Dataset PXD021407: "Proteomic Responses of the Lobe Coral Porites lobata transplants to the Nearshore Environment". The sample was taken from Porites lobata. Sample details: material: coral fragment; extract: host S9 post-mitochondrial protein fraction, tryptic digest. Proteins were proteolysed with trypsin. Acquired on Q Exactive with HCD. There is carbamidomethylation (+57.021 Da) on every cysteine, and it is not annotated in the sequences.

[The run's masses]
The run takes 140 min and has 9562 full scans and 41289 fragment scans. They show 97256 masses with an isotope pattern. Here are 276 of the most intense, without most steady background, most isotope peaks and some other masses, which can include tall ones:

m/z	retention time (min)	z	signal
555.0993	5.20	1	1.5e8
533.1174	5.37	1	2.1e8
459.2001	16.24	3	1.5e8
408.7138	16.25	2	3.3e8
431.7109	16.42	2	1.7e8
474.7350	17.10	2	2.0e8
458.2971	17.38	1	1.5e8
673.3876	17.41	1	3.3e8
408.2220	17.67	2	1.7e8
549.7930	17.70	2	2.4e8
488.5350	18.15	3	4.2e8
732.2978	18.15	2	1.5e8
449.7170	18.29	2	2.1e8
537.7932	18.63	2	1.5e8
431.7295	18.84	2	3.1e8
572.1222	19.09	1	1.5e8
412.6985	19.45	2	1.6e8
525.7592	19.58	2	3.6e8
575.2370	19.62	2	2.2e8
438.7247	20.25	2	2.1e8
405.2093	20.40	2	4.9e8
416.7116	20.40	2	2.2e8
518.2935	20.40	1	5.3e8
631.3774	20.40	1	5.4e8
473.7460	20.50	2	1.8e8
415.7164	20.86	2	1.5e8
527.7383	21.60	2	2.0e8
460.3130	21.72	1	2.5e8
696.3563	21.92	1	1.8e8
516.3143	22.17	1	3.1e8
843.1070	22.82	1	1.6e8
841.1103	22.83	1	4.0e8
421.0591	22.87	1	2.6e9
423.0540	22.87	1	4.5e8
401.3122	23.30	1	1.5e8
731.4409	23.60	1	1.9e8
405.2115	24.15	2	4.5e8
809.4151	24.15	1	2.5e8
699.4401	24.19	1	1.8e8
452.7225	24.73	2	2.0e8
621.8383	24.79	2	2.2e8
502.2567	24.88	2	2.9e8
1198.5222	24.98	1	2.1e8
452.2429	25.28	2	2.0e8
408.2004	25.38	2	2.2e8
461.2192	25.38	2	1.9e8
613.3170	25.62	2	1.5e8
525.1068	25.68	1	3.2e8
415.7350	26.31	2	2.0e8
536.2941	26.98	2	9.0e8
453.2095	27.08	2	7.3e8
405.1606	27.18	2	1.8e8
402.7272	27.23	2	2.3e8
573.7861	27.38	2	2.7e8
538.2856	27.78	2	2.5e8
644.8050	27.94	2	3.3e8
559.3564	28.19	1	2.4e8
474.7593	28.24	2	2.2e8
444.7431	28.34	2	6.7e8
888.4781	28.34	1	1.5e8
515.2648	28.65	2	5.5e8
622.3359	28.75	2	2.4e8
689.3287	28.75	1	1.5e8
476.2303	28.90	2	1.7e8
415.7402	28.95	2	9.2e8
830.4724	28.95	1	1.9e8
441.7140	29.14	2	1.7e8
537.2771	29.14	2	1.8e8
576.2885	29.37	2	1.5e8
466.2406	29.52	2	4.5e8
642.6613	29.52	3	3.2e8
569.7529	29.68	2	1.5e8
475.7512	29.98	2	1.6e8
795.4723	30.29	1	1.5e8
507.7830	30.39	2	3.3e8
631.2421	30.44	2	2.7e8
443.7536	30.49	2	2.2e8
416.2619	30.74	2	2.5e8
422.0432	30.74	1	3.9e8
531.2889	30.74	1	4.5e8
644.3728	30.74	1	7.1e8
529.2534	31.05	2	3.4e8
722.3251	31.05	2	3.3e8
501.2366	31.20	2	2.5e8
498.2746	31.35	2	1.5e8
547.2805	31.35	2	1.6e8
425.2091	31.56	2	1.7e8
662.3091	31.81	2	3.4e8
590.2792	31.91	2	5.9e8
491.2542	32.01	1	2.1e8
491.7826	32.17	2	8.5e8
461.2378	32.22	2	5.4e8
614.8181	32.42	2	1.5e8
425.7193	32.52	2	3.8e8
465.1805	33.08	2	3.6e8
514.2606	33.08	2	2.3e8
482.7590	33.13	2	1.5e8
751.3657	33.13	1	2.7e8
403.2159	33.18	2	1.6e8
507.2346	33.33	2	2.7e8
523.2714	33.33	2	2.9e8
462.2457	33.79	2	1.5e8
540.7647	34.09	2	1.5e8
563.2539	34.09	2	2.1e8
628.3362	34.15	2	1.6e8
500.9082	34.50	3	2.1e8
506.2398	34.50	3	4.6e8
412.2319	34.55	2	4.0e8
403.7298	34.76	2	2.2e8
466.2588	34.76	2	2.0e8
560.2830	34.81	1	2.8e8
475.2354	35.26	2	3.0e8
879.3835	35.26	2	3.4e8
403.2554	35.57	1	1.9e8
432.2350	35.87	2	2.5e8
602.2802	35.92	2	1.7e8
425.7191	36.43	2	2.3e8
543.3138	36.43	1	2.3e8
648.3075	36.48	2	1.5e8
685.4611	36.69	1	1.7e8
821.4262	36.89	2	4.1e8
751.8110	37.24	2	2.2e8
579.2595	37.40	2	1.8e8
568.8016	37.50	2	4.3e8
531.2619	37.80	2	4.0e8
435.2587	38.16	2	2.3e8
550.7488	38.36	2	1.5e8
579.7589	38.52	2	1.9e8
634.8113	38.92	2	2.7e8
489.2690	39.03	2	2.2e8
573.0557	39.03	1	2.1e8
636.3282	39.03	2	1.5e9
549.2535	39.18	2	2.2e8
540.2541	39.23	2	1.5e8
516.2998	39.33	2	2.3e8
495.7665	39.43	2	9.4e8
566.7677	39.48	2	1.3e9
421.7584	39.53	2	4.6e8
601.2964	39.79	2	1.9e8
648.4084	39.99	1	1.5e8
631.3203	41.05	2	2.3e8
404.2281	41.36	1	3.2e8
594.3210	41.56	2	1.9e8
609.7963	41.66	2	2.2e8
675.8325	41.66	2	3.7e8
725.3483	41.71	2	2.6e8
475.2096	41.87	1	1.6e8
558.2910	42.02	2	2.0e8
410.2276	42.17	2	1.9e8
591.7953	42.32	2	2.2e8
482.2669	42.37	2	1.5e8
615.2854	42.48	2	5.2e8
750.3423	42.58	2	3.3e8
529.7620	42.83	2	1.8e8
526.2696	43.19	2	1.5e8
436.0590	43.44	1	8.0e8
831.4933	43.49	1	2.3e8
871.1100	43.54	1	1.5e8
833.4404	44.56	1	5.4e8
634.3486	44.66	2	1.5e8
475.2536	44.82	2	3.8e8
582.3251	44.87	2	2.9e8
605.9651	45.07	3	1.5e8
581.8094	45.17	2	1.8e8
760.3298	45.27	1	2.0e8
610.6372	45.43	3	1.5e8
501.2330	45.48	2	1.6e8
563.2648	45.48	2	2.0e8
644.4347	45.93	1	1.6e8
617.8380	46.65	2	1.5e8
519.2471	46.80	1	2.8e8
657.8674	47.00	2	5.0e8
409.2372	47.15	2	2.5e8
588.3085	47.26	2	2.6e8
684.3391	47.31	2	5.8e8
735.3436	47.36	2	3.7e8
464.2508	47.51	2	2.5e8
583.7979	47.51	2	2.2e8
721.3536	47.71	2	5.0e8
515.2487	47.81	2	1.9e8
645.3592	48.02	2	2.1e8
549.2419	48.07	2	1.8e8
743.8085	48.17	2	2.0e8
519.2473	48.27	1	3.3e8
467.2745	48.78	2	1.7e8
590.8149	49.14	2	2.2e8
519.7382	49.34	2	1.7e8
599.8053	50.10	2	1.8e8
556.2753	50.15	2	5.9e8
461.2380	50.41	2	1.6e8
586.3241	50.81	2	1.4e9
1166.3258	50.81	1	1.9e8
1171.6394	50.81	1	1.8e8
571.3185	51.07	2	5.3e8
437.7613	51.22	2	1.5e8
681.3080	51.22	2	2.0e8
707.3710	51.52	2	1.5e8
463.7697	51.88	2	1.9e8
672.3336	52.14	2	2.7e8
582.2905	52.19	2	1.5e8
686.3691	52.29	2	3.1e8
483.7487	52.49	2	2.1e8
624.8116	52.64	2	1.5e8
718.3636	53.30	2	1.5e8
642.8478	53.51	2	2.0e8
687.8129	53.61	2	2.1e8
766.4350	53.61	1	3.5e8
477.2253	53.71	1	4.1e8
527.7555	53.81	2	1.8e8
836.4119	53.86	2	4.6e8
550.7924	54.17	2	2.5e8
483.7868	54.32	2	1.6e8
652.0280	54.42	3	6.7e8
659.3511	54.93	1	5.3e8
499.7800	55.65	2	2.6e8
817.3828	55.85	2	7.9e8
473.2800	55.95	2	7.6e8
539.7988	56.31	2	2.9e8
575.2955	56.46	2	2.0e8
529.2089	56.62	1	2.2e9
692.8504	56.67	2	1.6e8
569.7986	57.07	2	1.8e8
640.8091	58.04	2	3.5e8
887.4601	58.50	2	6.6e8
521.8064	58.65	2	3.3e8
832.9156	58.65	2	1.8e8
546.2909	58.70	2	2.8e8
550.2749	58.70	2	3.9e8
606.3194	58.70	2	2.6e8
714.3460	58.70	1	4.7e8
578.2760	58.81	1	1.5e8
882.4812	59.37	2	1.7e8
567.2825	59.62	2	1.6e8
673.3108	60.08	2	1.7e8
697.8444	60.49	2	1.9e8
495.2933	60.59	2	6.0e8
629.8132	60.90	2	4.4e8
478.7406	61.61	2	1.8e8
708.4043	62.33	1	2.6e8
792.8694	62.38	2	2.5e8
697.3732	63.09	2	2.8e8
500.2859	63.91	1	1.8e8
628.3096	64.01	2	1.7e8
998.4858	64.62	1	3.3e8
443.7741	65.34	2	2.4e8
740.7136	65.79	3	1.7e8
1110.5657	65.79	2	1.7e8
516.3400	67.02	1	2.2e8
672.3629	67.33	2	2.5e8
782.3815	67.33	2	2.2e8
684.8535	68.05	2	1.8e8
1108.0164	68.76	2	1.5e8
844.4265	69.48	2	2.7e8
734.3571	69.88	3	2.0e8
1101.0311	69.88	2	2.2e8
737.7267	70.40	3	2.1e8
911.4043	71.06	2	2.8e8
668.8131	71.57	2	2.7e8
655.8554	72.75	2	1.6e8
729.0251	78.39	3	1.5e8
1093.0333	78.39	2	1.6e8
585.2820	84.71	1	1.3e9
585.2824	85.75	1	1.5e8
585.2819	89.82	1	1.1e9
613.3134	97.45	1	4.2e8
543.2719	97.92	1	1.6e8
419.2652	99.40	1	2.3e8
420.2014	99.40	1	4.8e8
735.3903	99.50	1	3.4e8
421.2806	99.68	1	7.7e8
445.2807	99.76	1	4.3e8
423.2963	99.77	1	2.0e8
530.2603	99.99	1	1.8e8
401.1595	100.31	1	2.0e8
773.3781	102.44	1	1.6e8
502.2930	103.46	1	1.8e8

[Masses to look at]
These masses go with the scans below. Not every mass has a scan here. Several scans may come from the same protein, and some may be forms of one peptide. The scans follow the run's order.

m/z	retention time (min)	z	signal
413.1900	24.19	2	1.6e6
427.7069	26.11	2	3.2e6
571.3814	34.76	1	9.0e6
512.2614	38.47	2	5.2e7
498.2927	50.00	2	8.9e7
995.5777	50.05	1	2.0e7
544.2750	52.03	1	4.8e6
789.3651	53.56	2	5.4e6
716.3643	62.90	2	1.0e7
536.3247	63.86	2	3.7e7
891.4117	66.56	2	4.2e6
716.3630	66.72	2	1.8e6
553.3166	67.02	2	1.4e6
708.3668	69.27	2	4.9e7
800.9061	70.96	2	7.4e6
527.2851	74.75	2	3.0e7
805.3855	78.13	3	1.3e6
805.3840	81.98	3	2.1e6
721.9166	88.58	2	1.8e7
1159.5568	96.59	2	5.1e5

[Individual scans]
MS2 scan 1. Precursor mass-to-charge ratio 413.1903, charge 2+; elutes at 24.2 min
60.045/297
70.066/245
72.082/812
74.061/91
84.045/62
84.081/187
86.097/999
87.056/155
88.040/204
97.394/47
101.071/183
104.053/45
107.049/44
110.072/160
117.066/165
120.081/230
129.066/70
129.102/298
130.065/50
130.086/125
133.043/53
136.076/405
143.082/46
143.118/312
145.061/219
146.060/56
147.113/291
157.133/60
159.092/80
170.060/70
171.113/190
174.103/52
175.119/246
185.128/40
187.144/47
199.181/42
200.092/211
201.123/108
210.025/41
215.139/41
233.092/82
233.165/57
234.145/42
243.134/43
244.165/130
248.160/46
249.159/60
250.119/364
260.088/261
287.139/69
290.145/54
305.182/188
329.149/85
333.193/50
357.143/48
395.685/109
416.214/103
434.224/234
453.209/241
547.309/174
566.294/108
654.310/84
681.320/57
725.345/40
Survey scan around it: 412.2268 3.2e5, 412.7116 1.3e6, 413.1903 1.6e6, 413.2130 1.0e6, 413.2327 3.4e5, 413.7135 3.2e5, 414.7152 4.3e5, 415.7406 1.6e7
Likeliest peptide: SGDIYDR
Assignment confidence: confident
Explained peaks: 60.045 -> a1, 86.097 -> L/I immonium, 88.040 -> D immonium, 117.066 -> a2, 136.076 -> Y immonium, 145.061 -> b2, 175.119 -> y1, 260.088 -> b3, 290.145 -> y2, 453.209 -> y3, 566.294 -> y4, 681.320 -> y5

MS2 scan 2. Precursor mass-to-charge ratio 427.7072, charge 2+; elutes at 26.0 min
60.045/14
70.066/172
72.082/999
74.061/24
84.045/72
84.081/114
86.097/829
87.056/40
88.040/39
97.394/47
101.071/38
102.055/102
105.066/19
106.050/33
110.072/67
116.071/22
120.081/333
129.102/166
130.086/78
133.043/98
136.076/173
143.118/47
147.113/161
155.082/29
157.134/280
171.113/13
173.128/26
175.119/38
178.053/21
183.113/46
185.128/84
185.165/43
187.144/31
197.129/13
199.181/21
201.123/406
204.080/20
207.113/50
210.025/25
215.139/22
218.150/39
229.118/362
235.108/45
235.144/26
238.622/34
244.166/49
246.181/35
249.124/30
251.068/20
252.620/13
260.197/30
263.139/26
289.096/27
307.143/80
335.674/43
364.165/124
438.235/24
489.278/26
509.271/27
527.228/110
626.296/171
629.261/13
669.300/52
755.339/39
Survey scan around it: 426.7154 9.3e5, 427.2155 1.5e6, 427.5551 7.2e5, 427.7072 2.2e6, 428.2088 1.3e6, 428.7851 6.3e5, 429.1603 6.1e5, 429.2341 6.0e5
Likeliest peptide: VEVYGCK
Assignment confidence: confident
Explained peaks: 72.082 -> V immonium, 84.045 -> E-18 immonium, 84.081 -> K-17 immonium, 102.055 -> E immonium, 129.102 -> y1-18, 130.086 -> y1-17, 133.043 -> C(cam) immonium, 136.076 -> Y immonium, 147.113 -> y1, 201.123 -> a2, 229.118 -> b2, 235.144 -> internal VY-28, 263.139 -> internal VY, 307.143 -> y2, 364.165 -> y3, 527.228 -> y4, 626.296 -> y5, 755.339 -> y6

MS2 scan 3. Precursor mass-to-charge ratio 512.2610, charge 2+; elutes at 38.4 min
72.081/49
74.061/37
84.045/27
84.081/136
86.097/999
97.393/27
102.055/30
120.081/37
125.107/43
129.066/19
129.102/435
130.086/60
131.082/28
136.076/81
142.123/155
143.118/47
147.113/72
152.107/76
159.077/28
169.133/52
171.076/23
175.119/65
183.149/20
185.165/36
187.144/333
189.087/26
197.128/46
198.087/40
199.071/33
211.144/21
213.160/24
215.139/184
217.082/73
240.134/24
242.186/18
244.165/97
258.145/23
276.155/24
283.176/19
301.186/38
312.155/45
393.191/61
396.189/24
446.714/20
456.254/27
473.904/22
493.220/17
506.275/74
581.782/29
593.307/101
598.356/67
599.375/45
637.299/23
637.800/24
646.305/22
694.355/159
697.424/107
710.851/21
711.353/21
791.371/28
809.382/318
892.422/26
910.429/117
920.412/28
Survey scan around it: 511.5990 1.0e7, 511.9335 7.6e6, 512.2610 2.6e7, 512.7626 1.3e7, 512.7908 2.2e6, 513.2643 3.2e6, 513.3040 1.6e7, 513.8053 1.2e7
Likeliest peptide: LTDTSLSMR
Assignment confidence: confident
Explained peaks: 74.061 -> T immonium, 86.097 -> L/I immonium, 171.076 -> internal TS-18, 175.119 -> y1, 187.144 -> a2, 189.087 -> internal TS, 197.128 -> b2-18, 199.071 -> internal TD-18, 215.139 -> b2, 217.082 -> internal TD, 312.155 -> b3-18, 393.191 -> y3, 396.189 -> y7-18(2+), 446.714 -> y8-18(2+), 506.275 -> y4, 593.307 -> y5, 694.355 -> y6, 791.371 -> y7-18, 809.382 -> y7, 892.422 -> y8-18, 910.429 -> y8

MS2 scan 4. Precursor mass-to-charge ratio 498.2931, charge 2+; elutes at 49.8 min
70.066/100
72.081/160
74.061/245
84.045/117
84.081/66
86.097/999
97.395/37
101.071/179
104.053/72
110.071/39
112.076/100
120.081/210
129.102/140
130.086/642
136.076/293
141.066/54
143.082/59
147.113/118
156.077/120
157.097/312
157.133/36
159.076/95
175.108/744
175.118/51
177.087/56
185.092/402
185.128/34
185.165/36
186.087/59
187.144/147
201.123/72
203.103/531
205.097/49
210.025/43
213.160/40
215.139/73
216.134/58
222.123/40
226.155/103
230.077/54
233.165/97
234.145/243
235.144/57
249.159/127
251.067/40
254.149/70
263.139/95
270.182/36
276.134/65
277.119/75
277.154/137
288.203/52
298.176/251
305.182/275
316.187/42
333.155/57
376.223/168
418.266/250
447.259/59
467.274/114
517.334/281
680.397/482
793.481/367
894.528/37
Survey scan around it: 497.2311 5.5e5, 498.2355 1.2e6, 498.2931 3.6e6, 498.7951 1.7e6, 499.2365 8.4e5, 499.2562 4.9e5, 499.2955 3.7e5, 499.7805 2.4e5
Likeliest peptide: TTLYVLASK
Assignment confidence: confident
Explained peaks: 72.081 -> V immonium, 74.061 -> a1, 84.081 -> K-17 immonium, 86.097 -> L/I immonium, 129.102 -> y1-18, 130.086 -> y1-17, 136.076 -> Y immonium, 141.066 -> internal AS-18, 147.113 -> y1, 157.133 -> internal LA-28, 159.076 -> internal AS, 175.108 -> a2, 185.092 -> b2-18, 185.128 -> internal LA, 185.165 -> internal VL-28, 187.144 -> internal TL-28, 201.123 -> y4-17(2+), 203.103 -> b2, 213.160 -> internal VL, 215.139 -> internal TL, 216.134 -> y2-18, 234.145 -> y2, 235.144 -> internal YV-28, 249.159 -> internal LY-28, 263.139 -> internal YV, 277.154 -> internal LY, 298.176 -> b3-18, 305.182 -> y3, 316.187 -> b3, 376.223 -> internal LYV, 418.266 -> y4, 447.259 -> internal YVLA, 517.334 -> y5, 680.397 -> y6, 793.481 -> y7, 894.528 -> y8

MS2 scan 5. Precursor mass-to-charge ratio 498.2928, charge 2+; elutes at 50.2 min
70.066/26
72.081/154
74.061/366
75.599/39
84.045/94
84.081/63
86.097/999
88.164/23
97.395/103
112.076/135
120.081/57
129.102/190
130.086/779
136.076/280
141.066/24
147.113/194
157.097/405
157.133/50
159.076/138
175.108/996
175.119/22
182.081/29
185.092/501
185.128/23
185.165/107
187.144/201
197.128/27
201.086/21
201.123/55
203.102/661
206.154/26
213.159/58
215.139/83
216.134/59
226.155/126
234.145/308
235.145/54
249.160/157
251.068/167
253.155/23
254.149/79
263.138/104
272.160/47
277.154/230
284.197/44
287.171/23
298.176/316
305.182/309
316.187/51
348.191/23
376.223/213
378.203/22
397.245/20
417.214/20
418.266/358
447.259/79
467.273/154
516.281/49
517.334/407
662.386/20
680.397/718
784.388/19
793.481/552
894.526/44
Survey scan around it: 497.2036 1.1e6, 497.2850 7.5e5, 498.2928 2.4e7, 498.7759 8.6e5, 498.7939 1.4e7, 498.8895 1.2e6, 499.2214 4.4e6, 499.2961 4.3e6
Same precursor as scan 4 and at about the same time. Shared peaks include that scan's y1, y2, y3, y4, y5, y6, y7 and y8.
Likeliest peptide: TTLYVLASK
Assignment confidence: confident
Explained peaks: 72.081 -> V immonium, 74.061 -> a1, 84.081 -> K-17 immonium, 86.097 -> L/I immonium, 129.102 -> y1-18, 130.086 -> y1-17, 136.076 -> Y immonium, 141.066 -> internal AS-18, 147.113 -> y1, 157.133 -> internal LA-28, 159.076 -> internal AS, 175.108 -> a2, 185.092 -> b2-18, 185.128 -> internal LA, 185.165 -> internal VL-28, 187.144 -> internal TL-28, 197.128 -> internal TL-18, 201.123 -> y4-17(2+), 203.102 -> b2, 213.159 -> internal VL, 215.139 -> internal TL, 216.134 -> y2-18, 234.145 -> y2, 235.145 -> internal YV-28, 249.160 -> internal LY-28, 254.149 -> internal LAS-18, 263.138 -> internal YV, 272.160 -> internal LAS, 277.154 -> internal LY, 284.197 -> internal VLA, 287.171 -> y3-18, 298.176 -> b3-18, 305.182 -> y3, 316.187 -> b3, 376.223 -> internal LYV, 378.203 -> internal TLY, 397.245 -> y7(2+), 418.266 -> y4, 447.259 -> internal YVLA, 517.334 -> y5, 662.386 -> y6-18, 680.397 -> y6, 793.481 -> y7, 894.526 -> y8

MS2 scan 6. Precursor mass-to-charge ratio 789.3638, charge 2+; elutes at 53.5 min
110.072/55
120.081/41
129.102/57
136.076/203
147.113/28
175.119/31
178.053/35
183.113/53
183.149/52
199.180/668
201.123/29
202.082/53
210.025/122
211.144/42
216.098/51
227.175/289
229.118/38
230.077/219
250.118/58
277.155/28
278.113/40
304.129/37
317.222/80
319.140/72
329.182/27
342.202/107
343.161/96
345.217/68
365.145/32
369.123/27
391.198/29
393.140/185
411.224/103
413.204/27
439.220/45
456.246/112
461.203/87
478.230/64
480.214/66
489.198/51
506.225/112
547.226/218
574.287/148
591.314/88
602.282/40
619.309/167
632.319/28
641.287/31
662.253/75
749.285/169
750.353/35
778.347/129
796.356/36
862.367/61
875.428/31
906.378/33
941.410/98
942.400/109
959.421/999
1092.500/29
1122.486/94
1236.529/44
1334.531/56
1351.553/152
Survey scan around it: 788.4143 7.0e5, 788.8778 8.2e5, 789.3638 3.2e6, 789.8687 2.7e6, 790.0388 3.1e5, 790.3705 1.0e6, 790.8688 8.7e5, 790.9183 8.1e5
Likeliest peptide: LIDNYPLSDGGNHY
Assignment confidence: confident
Explained peaks: 110.072 -> H immonium, 136.076 -> Y immonium, 183.113 -> internal LS-18, 183.149 -> internal PL-28, 199.180 -> a2, 201.123 -> internal LS, 202.082 -> internal DN-28, 211.144 -> internal PL, 227.175 -> b2, 229.118 -> internal ID, 230.077 -> internal DN, 250.118 -> internal NY-28, 278.113 -> internal NY, 319.140 -> y2, 342.202 -> b3, 343.161 -> internal IDN, 393.140 -> internal DNY, 413.204 -> internal PLSD, 439.220 -> b4-17, 456.246 -> b4, 480.214 -> y9(2+), 506.225 -> internal IDNY, 547.226 -> y5, 591.314 -> a5, 602.282 -> b5-17, 619.309 -> b5, 662.253 -> y6, 749.285 -> y7, 862.367 -> y8, 941.410 -> y9-18, 942.400 -> y9-17, 959.421 -> y9, 1122.486 -> y10, 1236.529 -> y11, 1334.531 -> y12-17, 1351.553 -> y12

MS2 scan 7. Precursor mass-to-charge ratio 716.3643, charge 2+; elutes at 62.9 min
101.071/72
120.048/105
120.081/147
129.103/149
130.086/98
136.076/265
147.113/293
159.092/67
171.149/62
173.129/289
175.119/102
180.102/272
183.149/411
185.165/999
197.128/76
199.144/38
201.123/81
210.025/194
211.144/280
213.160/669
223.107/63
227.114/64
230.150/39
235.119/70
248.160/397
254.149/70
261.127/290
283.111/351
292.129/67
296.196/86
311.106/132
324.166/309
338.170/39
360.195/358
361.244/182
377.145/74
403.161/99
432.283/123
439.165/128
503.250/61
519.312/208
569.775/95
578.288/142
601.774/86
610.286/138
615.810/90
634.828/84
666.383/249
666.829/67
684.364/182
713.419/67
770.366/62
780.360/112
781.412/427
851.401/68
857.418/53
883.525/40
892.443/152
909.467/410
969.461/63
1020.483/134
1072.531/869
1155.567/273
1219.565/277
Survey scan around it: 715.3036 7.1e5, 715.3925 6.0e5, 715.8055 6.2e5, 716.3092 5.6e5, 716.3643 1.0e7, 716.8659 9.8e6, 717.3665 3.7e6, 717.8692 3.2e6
Likeliest peptide: VLM(+15.99)YQDFSALTK
Assignment confidence: confident
Explained peaks: 101.071 -> Q immonium, 120.081 -> F immonium, 129.103 -> y1-18, 130.086 -> y1-17, 136.076 -> Y immonium, 147.113 -> y1, 185.165 -> a2, 213.160 -> b2, 230.150 -> y2-18, 248.160 -> y2, 261.127 -> internal LM(+15.99), 283.111 -> internal M(+15.99)Y-28, 292.129 -> internal YQ, 296.196 -> b3-64, 311.106 -> internal M(+15.99)Y, 360.195 -> b3, 361.244 -> y3, 432.283 -> y4, 439.165 -> internal M(+15.99)YQ, 519.312 -> y5, 578.288 -> y10-64(2+), 601.774 -> y10-17(2+), 610.286 -> y10(2+), 634.828 -> y11-64(2+), 666.383 -> y6, 666.829 -> y11(2+), 684.364 -> parent-64(2+), 781.412 -> y7, 892.443 -> y8-17, 909.467 -> y8, 1072.531 -> y9, 1155.567 -> y10-64, 1219.565 -> y10

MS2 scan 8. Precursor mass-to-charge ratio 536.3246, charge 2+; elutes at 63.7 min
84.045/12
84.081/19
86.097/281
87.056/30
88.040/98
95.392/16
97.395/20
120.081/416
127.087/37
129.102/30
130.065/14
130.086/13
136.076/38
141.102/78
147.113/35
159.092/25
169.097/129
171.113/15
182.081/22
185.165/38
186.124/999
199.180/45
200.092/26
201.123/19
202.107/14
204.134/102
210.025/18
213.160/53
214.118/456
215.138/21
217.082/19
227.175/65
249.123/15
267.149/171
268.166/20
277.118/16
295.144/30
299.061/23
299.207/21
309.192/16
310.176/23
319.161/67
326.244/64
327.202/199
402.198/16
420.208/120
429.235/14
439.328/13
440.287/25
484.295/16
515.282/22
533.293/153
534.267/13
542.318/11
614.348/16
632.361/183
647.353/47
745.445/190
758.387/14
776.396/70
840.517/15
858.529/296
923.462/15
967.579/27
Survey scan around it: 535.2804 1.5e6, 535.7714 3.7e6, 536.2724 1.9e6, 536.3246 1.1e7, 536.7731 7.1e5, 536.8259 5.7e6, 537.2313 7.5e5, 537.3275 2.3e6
Likeliest peptide: NVLLVLTDGK
Assignment confidence: confident
Explained peaks: 84.081 -> K-17 immonium, 86.097 -> L/I immonium, 87.056 -> a1, 88.040 -> D immonium, 129.102 -> y1-18, 130.086 -> y1-17, 147.113 -> y1, 185.165 -> internal VL-28, 186.124 -> a2, 199.180 -> internal LL-28, 204.134 -> y2, 213.160 -> internal VL, 214.118 -> b2, 215.138 -> internal LT, 217.082 -> internal TD, 227.175 -> internal LL, 267.149 -> y5(2+), 299.207 -> a3, 309.192 -> b3-18, 310.176 -> b3-17, 319.161 -> y3, 326.244 -> internal VLL, 327.202 -> b3, 402.198 -> y4-18, 420.208 -> y4, 429.235 -> internal VLTD, 439.328 -> internal LLVL, 440.287 -> b4, 515.282 -> y5-18, 533.293 -> y5, 614.348 -> y6-18, 632.361 -> y6, 745.445 -> y7, 840.517 -> y8-18, 858.529 -> y8

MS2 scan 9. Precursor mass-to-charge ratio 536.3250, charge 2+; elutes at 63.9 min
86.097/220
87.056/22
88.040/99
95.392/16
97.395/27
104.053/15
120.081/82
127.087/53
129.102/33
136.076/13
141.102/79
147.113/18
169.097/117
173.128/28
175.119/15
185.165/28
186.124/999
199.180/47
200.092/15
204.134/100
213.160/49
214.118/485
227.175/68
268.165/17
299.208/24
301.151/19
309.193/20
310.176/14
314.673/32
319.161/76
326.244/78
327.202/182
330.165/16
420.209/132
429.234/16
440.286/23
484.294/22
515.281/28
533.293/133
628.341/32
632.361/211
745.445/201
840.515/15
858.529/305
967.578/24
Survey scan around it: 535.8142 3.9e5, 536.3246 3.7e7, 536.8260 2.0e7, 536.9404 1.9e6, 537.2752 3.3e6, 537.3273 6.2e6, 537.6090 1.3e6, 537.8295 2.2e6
Same precursor as scan 8 and at about the same time. Shared peaks include scan 8's y1, y2, y3, y4, y5, y6, y7 and y8.
Likeliest peptide: NVLLVLTDGK
Assignment confidence: confident
Explained peaks: 86.097 -> L/I immonium, 87.056 -> a1, 88.040 -> D immonium, 129.102 -> y1-18, 147.113 -> y1, 185.165 -> internal VL-28, 186.124 -> a2, 199.180 -> internal LL-28, 204.134 -> y2, 213.160 -> internal VL, 214.118 -> b2, 227.175 -> internal LL, 299.208 -> a3, 301.151 -> y3-18, 309.193 -> b3-18, 310.176 -> b3-17, 319.161 -> y3, 326.244 -> internal VLL, 327.202 -> b3, 330.165 -> internal LTD, 420.209 -> y4, 429.234 -> internal VLTD, 440.286 -> b4, 515.281 -> y5-18, 533.293 -> y5, 632.361 -> y6, 745.445 -> y7, 840.515 -> y8-18, 858.529 -> y8

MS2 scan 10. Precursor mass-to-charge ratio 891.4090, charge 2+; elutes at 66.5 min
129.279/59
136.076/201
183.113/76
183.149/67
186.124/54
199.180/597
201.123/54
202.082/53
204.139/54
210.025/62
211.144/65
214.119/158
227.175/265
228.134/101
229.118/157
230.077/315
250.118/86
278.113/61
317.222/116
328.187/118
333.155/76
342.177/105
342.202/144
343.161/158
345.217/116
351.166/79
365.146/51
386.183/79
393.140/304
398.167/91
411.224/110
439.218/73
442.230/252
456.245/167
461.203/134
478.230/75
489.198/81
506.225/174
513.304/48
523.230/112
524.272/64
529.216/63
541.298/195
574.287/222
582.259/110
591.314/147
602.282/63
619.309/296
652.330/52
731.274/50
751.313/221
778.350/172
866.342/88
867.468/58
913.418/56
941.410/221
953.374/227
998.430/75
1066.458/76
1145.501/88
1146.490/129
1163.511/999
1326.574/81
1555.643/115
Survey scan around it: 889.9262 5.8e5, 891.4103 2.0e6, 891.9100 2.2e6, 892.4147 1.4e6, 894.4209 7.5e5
Against scan 6, the neutral mass is about 204.09 Da heavier. The peaks in common include that scan's b2, b3, b4 and b5. Moved by the same mass: scan 6's y2 to 523.230 (y4 here), y5 to 751.313 (y7 here), y6 to 866.342 (y8 here), y7 to 953.374 (y9 here), y8 to 1066.458 (y10 here).
Likeliest peptide: LIDNYPLSDGGNHYGF
Assignment confidence: confident
Explained peaks: 136.076 -> Y immonium, 183.113 -> internal LS-18, 183.149 -> internal PL-28, 199.180 -> a2, 201.123 -> internal LS, 202.082 -> internal DN-28, 211.144 -> internal PL, 227.175 -> b2, 229.118 -> internal ID, 230.077 -> internal DN, 250.118 -> internal NY-28, 278.113 -> internal NY, 342.202 -> b3, 343.161 -> internal IDN, 393.140 -> internal DNY, 439.218 -> b4-17, 456.245 -> b4, 506.225 -> internal IDNY, 523.230 -> y4, 582.259 -> y11(2+), 591.314 -> a5, 602.282 -> b5-17, 619.309 -> b5, 751.313 -> y7, 866.342 -> y8, 953.374 -> y9, 1066.458 -> y10, 1145.501 -> y11-18, 1146.490 -> y11-17, 1163.511 -> y11, 1326.574 -> y12, 1555.643 -> y14

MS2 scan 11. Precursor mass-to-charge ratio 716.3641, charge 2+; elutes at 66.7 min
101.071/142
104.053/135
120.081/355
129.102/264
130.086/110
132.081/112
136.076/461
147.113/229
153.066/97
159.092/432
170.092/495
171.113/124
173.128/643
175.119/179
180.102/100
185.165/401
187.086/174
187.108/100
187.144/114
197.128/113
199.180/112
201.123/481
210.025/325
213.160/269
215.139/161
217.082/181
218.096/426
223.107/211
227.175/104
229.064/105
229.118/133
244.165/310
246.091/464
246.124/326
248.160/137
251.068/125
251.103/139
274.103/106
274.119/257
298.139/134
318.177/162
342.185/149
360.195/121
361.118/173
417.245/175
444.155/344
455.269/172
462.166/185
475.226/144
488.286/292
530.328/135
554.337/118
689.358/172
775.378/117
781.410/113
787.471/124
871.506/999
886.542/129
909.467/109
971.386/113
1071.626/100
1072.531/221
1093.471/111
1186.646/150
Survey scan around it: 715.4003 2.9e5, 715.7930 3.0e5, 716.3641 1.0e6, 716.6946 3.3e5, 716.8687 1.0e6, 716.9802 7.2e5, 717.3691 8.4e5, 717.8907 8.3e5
Same precursor as scan 7, but 4 min later. Recurring here: scan 7's b2, b3, y1, y2, y7, y8 and y9.
Likeliest peptide: VLM(+15.99)YQDFSALTK
Assignment confidence: probable
Explained peaks: 101.071 -> Q immonium, 104.053 -> M immonium, 120.081 -> F immonium, 129.102 -> y1-18, 130.086 -> y1-17, 136.076 -> Y immonium, 147.113 -> y1, 185.165 -> a2, 213.160 -> b2, 248.160 -> y2, 342.185 -> b3-18, 360.195 -> b3, 781.410 -> y7, 909.467 -> y8, 1072.531 -> y9
Probably mixed in: NMDTVPMILVGNK (2+, m/z 716.37): 246.091 -> b2, 318.177 -> y3, 361.118 -> b3, 417.245 -> y4, 462.166 -> b4, 530.328 -> y5, 871.506 -> y8, 1071.626 -> y10, 1186.646 -> y11

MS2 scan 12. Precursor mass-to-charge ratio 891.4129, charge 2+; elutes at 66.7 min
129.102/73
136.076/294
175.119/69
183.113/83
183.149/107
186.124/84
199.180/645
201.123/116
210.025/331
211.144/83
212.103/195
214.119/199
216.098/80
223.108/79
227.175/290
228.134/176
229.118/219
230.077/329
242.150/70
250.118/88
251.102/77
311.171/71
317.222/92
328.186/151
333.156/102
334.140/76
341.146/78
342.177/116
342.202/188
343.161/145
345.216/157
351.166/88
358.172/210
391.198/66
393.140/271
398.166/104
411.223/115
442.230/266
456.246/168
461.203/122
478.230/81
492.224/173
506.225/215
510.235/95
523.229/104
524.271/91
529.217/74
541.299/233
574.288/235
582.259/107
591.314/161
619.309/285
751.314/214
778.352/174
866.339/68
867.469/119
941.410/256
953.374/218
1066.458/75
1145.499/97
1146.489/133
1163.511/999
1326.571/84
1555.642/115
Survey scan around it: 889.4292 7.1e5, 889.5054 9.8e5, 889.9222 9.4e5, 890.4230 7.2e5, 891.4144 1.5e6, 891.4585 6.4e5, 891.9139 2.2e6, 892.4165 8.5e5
The same precursor as scan 10 and at about the same time. Shared peaks include that scan's y7, y8, y9, y10, y11, y11(2+), y12 and y14.
Likeliest peptide: LIDNYPLSDGGNHYGF
Assignment confidence: confident
Explained peaks: 136.076 -> Y immonium, 199.180 -> a2, 223.108 -> y2, 227.175 -> b2, 230.077 -> internal DGG, 342.202 -> b3, 343.161 -> internal IDN, 393.140 -> internal DNY, 456.246 -> b4, 506.225 -> internal IDNY, 523.229 -> y4, 582.259 -> y11(2+), 591.314 -> a5, 619.309 -> b5, 751.314 -> y7, 866.339 -> y8, 953.374 -> y9, 1066.458 -> y10, 1145.499 -> y11-18, 1146.489 -> y11-17, 1163.511 -> y11, 1326.571 -> y12, 1555.642 -> y14

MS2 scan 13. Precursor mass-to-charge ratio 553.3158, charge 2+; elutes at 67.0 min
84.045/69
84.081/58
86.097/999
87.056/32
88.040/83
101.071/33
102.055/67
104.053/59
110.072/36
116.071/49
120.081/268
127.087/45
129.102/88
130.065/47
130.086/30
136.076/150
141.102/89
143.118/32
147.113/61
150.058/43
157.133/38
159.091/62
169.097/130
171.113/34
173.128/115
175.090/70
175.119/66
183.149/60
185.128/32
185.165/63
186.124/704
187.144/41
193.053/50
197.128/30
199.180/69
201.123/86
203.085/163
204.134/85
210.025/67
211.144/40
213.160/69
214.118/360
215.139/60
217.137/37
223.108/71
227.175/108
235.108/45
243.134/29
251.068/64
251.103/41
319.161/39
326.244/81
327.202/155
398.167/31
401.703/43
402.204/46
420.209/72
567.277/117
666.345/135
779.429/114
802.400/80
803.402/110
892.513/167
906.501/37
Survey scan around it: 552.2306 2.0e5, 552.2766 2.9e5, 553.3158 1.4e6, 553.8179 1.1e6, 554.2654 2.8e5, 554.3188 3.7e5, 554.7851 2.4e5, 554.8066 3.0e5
Likeliest peptide: NVLLVFTDGK
Assignment confidence: confident
Explained peaks: 84.081 -> K-17 immonium, 86.097 -> L/I immonium, 87.056 -> a1, 88.040 -> D immonium, 120.081 -> F immonium, 129.102 -> y1-18, 130.086 -> y1-17, 147.113 -> y1, 185.165 -> internal VL-28, 186.124 -> a2, 199.180 -> internal LL-28, 204.134 -> y2, 213.160 -> internal VL, 214.118 -> b2, 227.175 -> internal LL, 319.161 -> y3, 326.244 -> internal VLL, 327.202 -> b3, 420.209 -> y4, 567.277 -> y5, 666.345 -> y6, 779.429 -> y7, 892.513 -> y8

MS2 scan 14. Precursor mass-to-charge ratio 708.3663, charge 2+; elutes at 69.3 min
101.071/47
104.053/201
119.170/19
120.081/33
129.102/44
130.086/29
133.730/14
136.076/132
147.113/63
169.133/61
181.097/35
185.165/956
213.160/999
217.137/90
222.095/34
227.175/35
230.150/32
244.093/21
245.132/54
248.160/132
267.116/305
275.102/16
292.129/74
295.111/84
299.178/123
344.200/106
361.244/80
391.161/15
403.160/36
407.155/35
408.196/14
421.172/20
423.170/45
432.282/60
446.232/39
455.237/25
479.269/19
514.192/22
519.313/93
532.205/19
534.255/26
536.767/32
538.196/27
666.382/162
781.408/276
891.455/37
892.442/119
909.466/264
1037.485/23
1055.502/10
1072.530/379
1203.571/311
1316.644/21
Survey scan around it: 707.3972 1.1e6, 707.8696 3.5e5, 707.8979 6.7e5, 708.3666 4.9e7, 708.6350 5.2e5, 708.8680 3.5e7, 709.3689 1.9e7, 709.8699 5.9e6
Compared with scan 11, this peptide measures about 16.00 Da lighter. Shared peaks include scan 11's b2, y1, y2, y7, y8 and y9. Moved by the same mass: that scan's b3 to 344.200.
Likeliest peptide: VLMYQDFSALTK
Assignment confidence: confident
Explained peaks: 101.071 -> Q immonium, 104.053 -> M immonium, 120.081 -> F immonium, 129.102 -> y1-18, 130.086 -> y1-17, 136.076 -> Y immonium, 147.113 -> y1, 185.165 -> a2, 213.160 -> b2, 217.137 -> internal LM-28, 230.150 -> y2-18, 244.093 -> internal QD, 245.132 -> internal LM, 248.160 -> y2, 267.116 -> internal MY-28, 292.129 -> internal YQ, 295.111 -> internal MY, 344.200 -> b3, 361.244 -> y3, 391.161 -> internal QDF, 407.155 -> internal YQD, 408.196 -> internal LMY, 421.172 -> internal DFSA, 423.170 -> internal MYQ, 432.282 -> y4, 446.232 -> y8-18(2+), 455.237 -> y8(2+), 519.313 -> y5, 536.767 -> y9(2+), 538.196 -> internal MYQD, 666.382 -> y6, 781.408 -> y7, 891.455 -> y8-18, 892.442 -> y8-17, 909.466 -> y8, 1037.485 -> b9-18, 1072.530 -> y9, 1203.571 -> y10, 1316.644 -> y11

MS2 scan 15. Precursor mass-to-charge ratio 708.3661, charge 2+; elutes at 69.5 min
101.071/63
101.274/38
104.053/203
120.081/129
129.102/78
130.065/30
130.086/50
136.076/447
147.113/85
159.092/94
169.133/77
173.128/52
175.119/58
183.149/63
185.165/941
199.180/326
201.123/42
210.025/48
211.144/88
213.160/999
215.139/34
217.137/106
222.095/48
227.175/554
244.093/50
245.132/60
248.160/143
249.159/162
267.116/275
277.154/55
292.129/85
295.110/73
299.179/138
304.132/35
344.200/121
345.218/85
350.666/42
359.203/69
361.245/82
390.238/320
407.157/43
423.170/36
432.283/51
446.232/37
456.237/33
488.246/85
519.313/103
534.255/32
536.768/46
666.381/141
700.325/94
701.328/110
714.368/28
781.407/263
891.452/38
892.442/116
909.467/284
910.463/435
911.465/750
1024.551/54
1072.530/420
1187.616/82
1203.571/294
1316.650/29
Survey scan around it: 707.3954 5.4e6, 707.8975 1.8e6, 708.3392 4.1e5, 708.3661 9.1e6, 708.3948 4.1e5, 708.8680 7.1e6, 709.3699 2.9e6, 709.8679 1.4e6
The same precursor as scan 14 and at about the same time. Recurring here: scan 14's y5, y6, y7, y8, y9, y9(2+), y10 and y11.
Likeliest peptide: VLMYQDFSALTK
Assignment confidence: confident
Explained peaks: 101.071 -> Q immonium, 104.053 -> M immonium, 120.081 -> F immonium, 129.102 -> y1-18, 130.086 -> y1-17, 136.076 -> Y immonium, 147.113 -> y1, 185.165 -> a2, 213.160 -> b2, 215.139 -> internal LT, 217.137 -> internal LM-28, 244.093 -> internal QD, 245.132 -> internal LM, 248.160 -> y2, 267.116 -> internal MY-28, 292.129 -> internal YQ, 295.110 -> internal MY, 344.200 -> b3, 361.245 -> y3, 407.157 -> internal YQD, 423.170 -> internal MYQ, 432.283 -> y4, 446.232 -> y8-18(2+), 519.313 -> y5, 536.768 -> y9(2+), 666.381 -> y6, 781.407 -> y7, 891.452 -> y8-18, 892.442 -> y8-17, 909.467 -> y8, 1072.530 -> y9, 1203.571 -> y10, 1316.650 -> y11

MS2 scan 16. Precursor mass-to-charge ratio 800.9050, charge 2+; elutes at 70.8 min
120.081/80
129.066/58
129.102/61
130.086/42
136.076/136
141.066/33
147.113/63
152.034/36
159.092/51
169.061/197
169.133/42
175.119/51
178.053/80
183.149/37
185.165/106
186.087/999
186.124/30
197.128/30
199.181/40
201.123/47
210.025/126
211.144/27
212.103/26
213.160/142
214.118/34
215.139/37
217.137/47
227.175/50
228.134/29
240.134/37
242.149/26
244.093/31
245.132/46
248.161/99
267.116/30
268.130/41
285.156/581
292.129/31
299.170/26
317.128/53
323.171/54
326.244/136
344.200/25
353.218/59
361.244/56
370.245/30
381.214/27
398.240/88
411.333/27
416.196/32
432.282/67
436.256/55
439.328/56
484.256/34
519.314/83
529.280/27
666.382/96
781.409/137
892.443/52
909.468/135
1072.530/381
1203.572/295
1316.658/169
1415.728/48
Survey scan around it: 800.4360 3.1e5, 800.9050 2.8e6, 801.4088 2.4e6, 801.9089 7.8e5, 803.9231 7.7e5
Compared with scan 14, this peptide measures about 185.08 Da heavier. Recurring here: scan 14's y4, y5, y6, y7, y8, y9, y10 and y11. Moved by the same mass: scan 14's b2 to 398.240 (b4 here), b3 to 529.280 (b5 here).
Likeliest peptide: GQVLMYQDFSALTK
Assignment confidence: confident
Explained peaks: 120.081 -> F immonium, 129.102 -> y1-18, 130.086 -> y1-17, 136.076 -> Y immonium, 147.113 -> y1, 169.061 -> b2-17, 185.165 -> internal VL-28, 186.087 -> b2, 197.128 -> internal LT-18, 213.160 -> internal VL, 215.139 -> internal LT, 217.137 -> internal LM-28, 228.134 -> internal QV, 244.093 -> internal QD, 245.132 -> internal LM, 248.161 -> y2, 268.130 -> b3-17, 285.156 -> b3, 292.129 -> internal YQ, 344.200 -> internal VLM, 361.244 -> y3, 370.245 -> a4, 381.214 -> b4-17, 398.240 -> b4, 432.282 -> y4, 519.314 -> y5, 529.280 -> b5, 666.382 -> y6, 781.409 -> y7, 892.443 -> y8-17, 909.468 -> y8, 1072.530 -> y9, 1203.572 -> y10, 1316.658 -> y11, 1415.728 -> y12

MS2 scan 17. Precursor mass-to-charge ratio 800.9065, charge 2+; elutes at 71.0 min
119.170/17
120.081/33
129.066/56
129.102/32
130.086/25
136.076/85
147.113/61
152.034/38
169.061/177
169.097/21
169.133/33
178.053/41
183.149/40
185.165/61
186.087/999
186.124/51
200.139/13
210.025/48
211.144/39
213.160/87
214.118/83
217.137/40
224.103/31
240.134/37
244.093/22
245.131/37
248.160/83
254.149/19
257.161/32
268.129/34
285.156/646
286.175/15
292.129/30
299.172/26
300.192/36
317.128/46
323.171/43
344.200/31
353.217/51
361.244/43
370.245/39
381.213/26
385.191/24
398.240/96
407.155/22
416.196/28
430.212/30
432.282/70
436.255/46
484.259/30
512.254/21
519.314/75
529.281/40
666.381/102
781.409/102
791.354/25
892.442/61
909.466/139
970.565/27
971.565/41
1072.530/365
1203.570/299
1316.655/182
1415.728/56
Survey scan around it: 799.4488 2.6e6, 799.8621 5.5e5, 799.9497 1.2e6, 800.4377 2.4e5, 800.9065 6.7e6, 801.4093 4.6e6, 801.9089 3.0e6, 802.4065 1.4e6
Same precursor as scan 16 and at about the same time. Recurring here: that scan's y5, y6, y7, y8, y9, y10, y11 and y12.
Likeliest peptide: GQVLMYQDFSALTK
Assignment confidence: confident
Explained peaks: 120.081 -> F immonium, 129.102 -> y1-18, 130.086 -> y1-17, 136.076 -> Y immonium, 147.113 -> y1, 169.061 -> b2-17, 185.165 -> internal VL-28, 186.087 -> b2, 213.160 -> internal VL, 217.137 -> internal LM-28, 244.093 -> internal QD, 245.131 -> internal LM, 248.160 -> y2, 257.161 -> a3, 268.129 -> b3-17, 285.156 -> b3, 286.175 -> internal ALT, 292.129 -> internal YQ, 344.200 -> internal VLM, 361.244 -> y3, 370.245 -> a4, 381.213 -> b4-17, 398.240 -> b4, 407.155 -> internal YQD, 432.282 -> y4, 512.254 -> b5-17, 519.314 -> y5, 529.281 -> b5, 666.381 -> y6, 781.409 -> y7, 892.442 -> y8-17, 909.466 -> y8, 1072.530 -> y9, 1203.570 -> y10, 1316.655 -> y11, 1415.728 -> y12

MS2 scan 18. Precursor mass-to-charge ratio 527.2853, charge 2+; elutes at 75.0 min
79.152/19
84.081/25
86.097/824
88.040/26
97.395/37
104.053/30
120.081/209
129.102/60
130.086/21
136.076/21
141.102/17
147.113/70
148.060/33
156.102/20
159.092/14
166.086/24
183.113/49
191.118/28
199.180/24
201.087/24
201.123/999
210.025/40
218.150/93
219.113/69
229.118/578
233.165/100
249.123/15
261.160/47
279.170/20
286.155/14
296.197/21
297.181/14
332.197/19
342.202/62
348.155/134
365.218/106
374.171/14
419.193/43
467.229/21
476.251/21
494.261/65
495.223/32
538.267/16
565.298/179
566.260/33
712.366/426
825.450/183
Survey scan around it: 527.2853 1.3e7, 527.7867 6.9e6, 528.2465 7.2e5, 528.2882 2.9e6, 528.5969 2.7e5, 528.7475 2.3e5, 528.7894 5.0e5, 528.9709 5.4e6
Likeliest peptide: DLIFAEFAK
Assignment confidence: confident
Explained peaks: 84.081 -> K-17 immonium, 86.097 -> L/I immonium, 88.040 -> a1, 120.081 -> F immonium, 129.102 -> y1-18, 130.086 -> y1-17, 147.113 -> y1, 191.118 -> internal FA-28, 201.087 -> internal AE, 201.123 -> a2, 218.150 -> y2, 219.113 -> internal FA, 229.118 -> b2, 233.165 -> internal IF-28, 261.160 -> internal IF, 332.197 -> internal IFA, 342.202 -> b3, 348.155 -> internal FAE, 365.218 -> y3, 419.193 -> internal AEFA, 476.251 -> y4-18, 494.261 -> y4, 495.223 -> internal FAEF, 565.298 -> y5, 712.366 -> y6, 825.450 -> y7

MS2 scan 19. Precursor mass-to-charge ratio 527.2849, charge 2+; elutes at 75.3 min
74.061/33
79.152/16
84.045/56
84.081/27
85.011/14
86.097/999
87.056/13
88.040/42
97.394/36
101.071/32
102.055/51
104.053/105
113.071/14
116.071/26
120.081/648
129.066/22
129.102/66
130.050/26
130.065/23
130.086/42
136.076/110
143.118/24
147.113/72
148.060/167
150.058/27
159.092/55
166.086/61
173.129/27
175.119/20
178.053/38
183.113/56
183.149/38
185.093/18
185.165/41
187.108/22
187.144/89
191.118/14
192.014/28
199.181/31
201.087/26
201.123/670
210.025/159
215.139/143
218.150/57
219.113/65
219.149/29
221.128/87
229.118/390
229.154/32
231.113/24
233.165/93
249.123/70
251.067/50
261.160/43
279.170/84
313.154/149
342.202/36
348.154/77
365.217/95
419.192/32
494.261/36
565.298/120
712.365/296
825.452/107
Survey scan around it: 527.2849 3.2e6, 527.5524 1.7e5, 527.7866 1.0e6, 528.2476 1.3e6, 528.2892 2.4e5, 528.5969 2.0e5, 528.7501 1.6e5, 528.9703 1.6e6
The same precursor as scan 18 and at about the same time. Shared peaks include scan 18's b3, y1, y2, y3, y4, y5, y6 and y7.
Likeliest peptide: DLIFAEFAK
Assignment confidence: confident
Explained peaks: 84.045 -> E-18 immonium, 84.081 -> K-17 immonium, 86.097 -> L/I immonium, 88.040 -> a1, 102.055 -> E immonium, 120.081 -> F immonium, 129.102 -> y1-18, 130.086 -> y1-17, 147.113 -> y1, 191.118 -> internal FA-28, 201.087 -> internal AE, 201.123 -> a2, 218.150 -> y2, 219.113 -> internal FA, 229.118 -> b2, 233.165 -> internal IF-28, 261.160 -> internal IF, 342.202 -> b3, 348.154 -> internal FAE, 365.217 -> y3, 419.192 -> internal AEFA, 494.261 -> y4, 565.298 -> y5, 712.365 -> y6, 825.452 -> y7

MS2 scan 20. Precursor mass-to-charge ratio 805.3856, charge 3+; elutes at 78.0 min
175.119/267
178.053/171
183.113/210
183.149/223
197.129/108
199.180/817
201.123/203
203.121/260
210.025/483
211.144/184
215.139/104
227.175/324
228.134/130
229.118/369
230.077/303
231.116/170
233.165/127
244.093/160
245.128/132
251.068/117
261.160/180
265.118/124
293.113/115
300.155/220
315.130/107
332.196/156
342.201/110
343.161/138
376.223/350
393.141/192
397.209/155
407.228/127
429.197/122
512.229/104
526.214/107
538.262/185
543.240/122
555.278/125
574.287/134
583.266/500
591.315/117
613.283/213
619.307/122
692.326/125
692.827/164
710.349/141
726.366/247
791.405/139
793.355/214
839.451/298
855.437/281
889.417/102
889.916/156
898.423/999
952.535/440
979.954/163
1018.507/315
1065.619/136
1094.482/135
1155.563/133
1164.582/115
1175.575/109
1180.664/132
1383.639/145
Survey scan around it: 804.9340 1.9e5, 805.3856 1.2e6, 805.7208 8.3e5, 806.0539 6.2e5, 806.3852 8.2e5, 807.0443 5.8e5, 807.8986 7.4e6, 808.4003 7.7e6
Compared with scan 12, the neutral mass is about 632.32 Da heavier. Shared peaks include that scan's b2, b3 and b5. Shifted by that mass, divided by the ion's charge: scan 12's y2 to 855.437 (y7 here), y4 to 1155.563 (y9 here), y7 to 1383.639 (y12 here), y11(2+) to 898.423 (y16(2+) here).
Likeliest peptide: LIDNYPLSDGGNHYGFITFDR
Assignment confidence: confident
Explained peaks: 175.119 -> y1, 199.180 -> a2, 227.175 -> b2, 230.077 -> internal DGG, 342.201 -> b3, 343.161 -> internal IDN, 393.141 -> internal DNY, 538.262 -> y4, 591.315 -> a5, 619.307 -> b5, 692.326 -> y12(2+), 692.827 -> y12(2+) iso1, 793.355 -> y14(2+), 855.437 -> y7, 889.417 -> y16-18(2+), 889.916 -> y16-17(2+), 898.423 -> y16(2+), 979.954 -> y17(2+), 1018.507 -> y8, 1094.482 -> y19(2+), 1155.563 -> y9, 1383.639 -> y12
Probably mixed in: LDAENILLITDSYK (2+, m/z 804.43): 229.118 -> b2, 300.155 -> b3, 397.209 -> y3, 429.197 -> b4, 543.240 -> b5, 613.283 -> y5, 726.366 -> y6, 839.451 -> y7, 952.535 -> y8, 1065.619 -> y9

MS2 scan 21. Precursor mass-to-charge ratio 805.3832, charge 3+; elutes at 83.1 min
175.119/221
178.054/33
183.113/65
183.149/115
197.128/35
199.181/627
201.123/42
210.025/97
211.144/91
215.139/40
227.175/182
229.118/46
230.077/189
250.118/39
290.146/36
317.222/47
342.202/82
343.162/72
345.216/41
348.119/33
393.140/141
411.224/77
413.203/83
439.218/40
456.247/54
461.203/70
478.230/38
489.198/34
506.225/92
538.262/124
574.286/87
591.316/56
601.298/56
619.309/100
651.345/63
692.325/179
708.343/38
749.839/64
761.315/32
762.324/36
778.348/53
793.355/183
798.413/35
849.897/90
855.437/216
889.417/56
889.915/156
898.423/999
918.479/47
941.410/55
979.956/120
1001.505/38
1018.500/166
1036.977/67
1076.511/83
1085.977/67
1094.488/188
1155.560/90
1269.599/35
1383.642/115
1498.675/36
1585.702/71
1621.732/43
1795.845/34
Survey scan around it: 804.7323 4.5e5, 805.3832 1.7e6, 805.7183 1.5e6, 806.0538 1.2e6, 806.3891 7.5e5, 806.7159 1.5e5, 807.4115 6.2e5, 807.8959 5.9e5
Same precursor as scan 20, but 5 min later. Recurring here: scan 20's y8, y9, y12, y12(2+), y14(2+), y16(2+), y17(2+) and y19(2+).
Likeliest peptide: LIDNYPLSDGGNHYGFITFDR
Assignment confidence: confident
Explained peaks: 175.119 -> y1, 183.113 -> internal LS-18, 183.149 -> internal PL-28, 197.128 -> internal IT-18, 199.181 -> a2, 201.123 -> internal LS, 211.144 -> internal PL, 215.139 -> internal IT, 227.175 -> b2, 229.118 -> internal ID, 230.077 -> internal DN, 290.146 -> y2, 342.202 -> b3, 343.162 -> internal IDN, 393.140 -> internal DNY, 413.203 -> internal PLSD, 439.218 -> b4-17, 456.247 -> b4, 506.225 -> internal IDNY, 538.262 -> y4, 591.316 -> a5, 601.298 -> b5-18, 619.309 -> b5, 651.345 -> y5, 692.325 -> y12(2+), 749.839 -> y13(2+), 793.355 -> y14(2+), 798.413 -> y6, 849.897 -> y15(2+), 855.437 -> y7, 889.417 -> y16-18(2+), 889.915 -> y16-17(2+), 898.423 -> y16(2+), 979.956 -> y17(2+), 1018.500 -> y8, 1036.977 -> y18(2+), 1085.977 -> y19-17(2+), 1094.488 -> y19(2+), 1155.560 -> y9, 1269.599 -> y10, 1383.642 -> y12, 1498.675 -> y13, 1585.702 -> y14, 1795.845 -> y16

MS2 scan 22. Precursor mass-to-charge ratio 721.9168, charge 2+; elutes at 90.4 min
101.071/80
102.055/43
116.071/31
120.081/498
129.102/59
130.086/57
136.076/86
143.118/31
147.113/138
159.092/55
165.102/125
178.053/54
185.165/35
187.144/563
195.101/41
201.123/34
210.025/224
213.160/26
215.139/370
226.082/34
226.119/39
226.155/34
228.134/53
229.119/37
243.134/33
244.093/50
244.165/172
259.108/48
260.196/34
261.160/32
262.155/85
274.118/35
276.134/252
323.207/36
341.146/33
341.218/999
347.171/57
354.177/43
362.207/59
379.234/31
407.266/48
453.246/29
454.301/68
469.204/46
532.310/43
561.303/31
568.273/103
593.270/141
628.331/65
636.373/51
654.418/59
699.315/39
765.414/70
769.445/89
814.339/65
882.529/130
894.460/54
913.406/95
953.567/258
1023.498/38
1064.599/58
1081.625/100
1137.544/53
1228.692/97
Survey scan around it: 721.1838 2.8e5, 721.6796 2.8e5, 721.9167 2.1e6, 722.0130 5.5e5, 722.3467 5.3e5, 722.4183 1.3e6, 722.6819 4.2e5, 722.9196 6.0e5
Likeliest peptide: unassigned

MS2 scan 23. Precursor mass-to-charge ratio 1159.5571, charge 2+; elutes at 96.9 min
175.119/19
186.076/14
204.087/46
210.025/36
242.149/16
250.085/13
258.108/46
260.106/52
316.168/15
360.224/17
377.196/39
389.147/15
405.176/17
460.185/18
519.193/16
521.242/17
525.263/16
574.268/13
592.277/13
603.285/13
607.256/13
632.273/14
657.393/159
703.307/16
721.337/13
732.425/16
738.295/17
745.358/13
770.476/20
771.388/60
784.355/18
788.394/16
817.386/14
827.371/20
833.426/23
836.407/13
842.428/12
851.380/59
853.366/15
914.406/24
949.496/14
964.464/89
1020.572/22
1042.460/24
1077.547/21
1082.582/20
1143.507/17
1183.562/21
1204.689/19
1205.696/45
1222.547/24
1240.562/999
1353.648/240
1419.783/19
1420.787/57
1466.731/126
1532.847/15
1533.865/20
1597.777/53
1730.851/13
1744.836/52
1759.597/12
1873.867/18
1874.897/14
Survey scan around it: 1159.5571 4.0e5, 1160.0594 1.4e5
Likeliest peptide: no reliable match

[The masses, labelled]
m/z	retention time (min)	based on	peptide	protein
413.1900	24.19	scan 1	SGDIYDR	Uncharacterized protein (A0ABN8RCG8)
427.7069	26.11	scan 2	VEVYGCK	Uncharacterized protein (A0ABN8RCG8)
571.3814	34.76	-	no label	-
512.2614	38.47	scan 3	LTDTSLSMR	VWFA domain-containing protein (A0ABN8S3K8)
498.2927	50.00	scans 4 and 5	TTLYVLASK	VWFA domain-containing protein (A0ABN8S3K8)
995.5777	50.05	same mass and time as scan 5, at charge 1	TTLYVLASK	VWFA domain-containing protein (A0ABN8S3K8)
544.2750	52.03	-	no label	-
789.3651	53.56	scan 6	LIDNYPLSDGGNHY	VWFA domain-containing protein (A0ABN8S3K8)
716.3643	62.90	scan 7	VLM(+15.99)YQDFSALTK	VWFA domain-containing protein (A0ABN8S3K8)
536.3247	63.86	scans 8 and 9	NVLLVLTDGK	VWFA domain-containing protein (A0ABN8S3K8)
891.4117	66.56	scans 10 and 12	LIDNYPLSDGGNHYGF	VWFA domain-containing protein (A0ABN8S3K8)
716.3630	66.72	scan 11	VLM(+15.99)YQDFSALTK	VWFA domain-containing protein (A0ABN8S3K8)
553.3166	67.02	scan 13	NVLLVFTDGK	a variant or close relative of VWFA domain-containing protein (A0ABN8S3K8)
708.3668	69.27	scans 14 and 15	VLMYQDFSALTK	VWFA domain-containing protein (A0ABN8S3K8)
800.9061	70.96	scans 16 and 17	GQVLMYQDFSALTK	a variant or close relative of VWFA domain-containing protein (A0ABN8S3K8)
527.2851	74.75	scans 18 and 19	DLIFAEFAK	a variant or close relative of VWFA domain-containing protein (A0ABN8S3K8)
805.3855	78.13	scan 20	LIDNYPLSDGGNHYGFITFDR	VWFA domain-containing protein (A0ABN8S3K8)
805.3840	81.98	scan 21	LIDNYPLSDGGNHYGFITFDR	VWFA domain-containing protein (A0ABN8S3K8)
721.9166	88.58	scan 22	no label	-
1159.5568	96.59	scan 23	no label	-

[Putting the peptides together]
- Scans 1 and 2: 2 peptides of Uncharacterized protein (PLOB_00018327, A0ABN8RCG8). These scans cover residues 628-634 and 766-772 of its 1096 residues.
- Scans 3, 4, 5, 6, 7, 8, 9, 10, 11, 12, 13, 14, 15, 16, 17, 18, 19, 20 and 21: 10 peptides of VWFA domain-containing protein (PLOB_00034570, A0ABN8S3K8) or of its close relatives.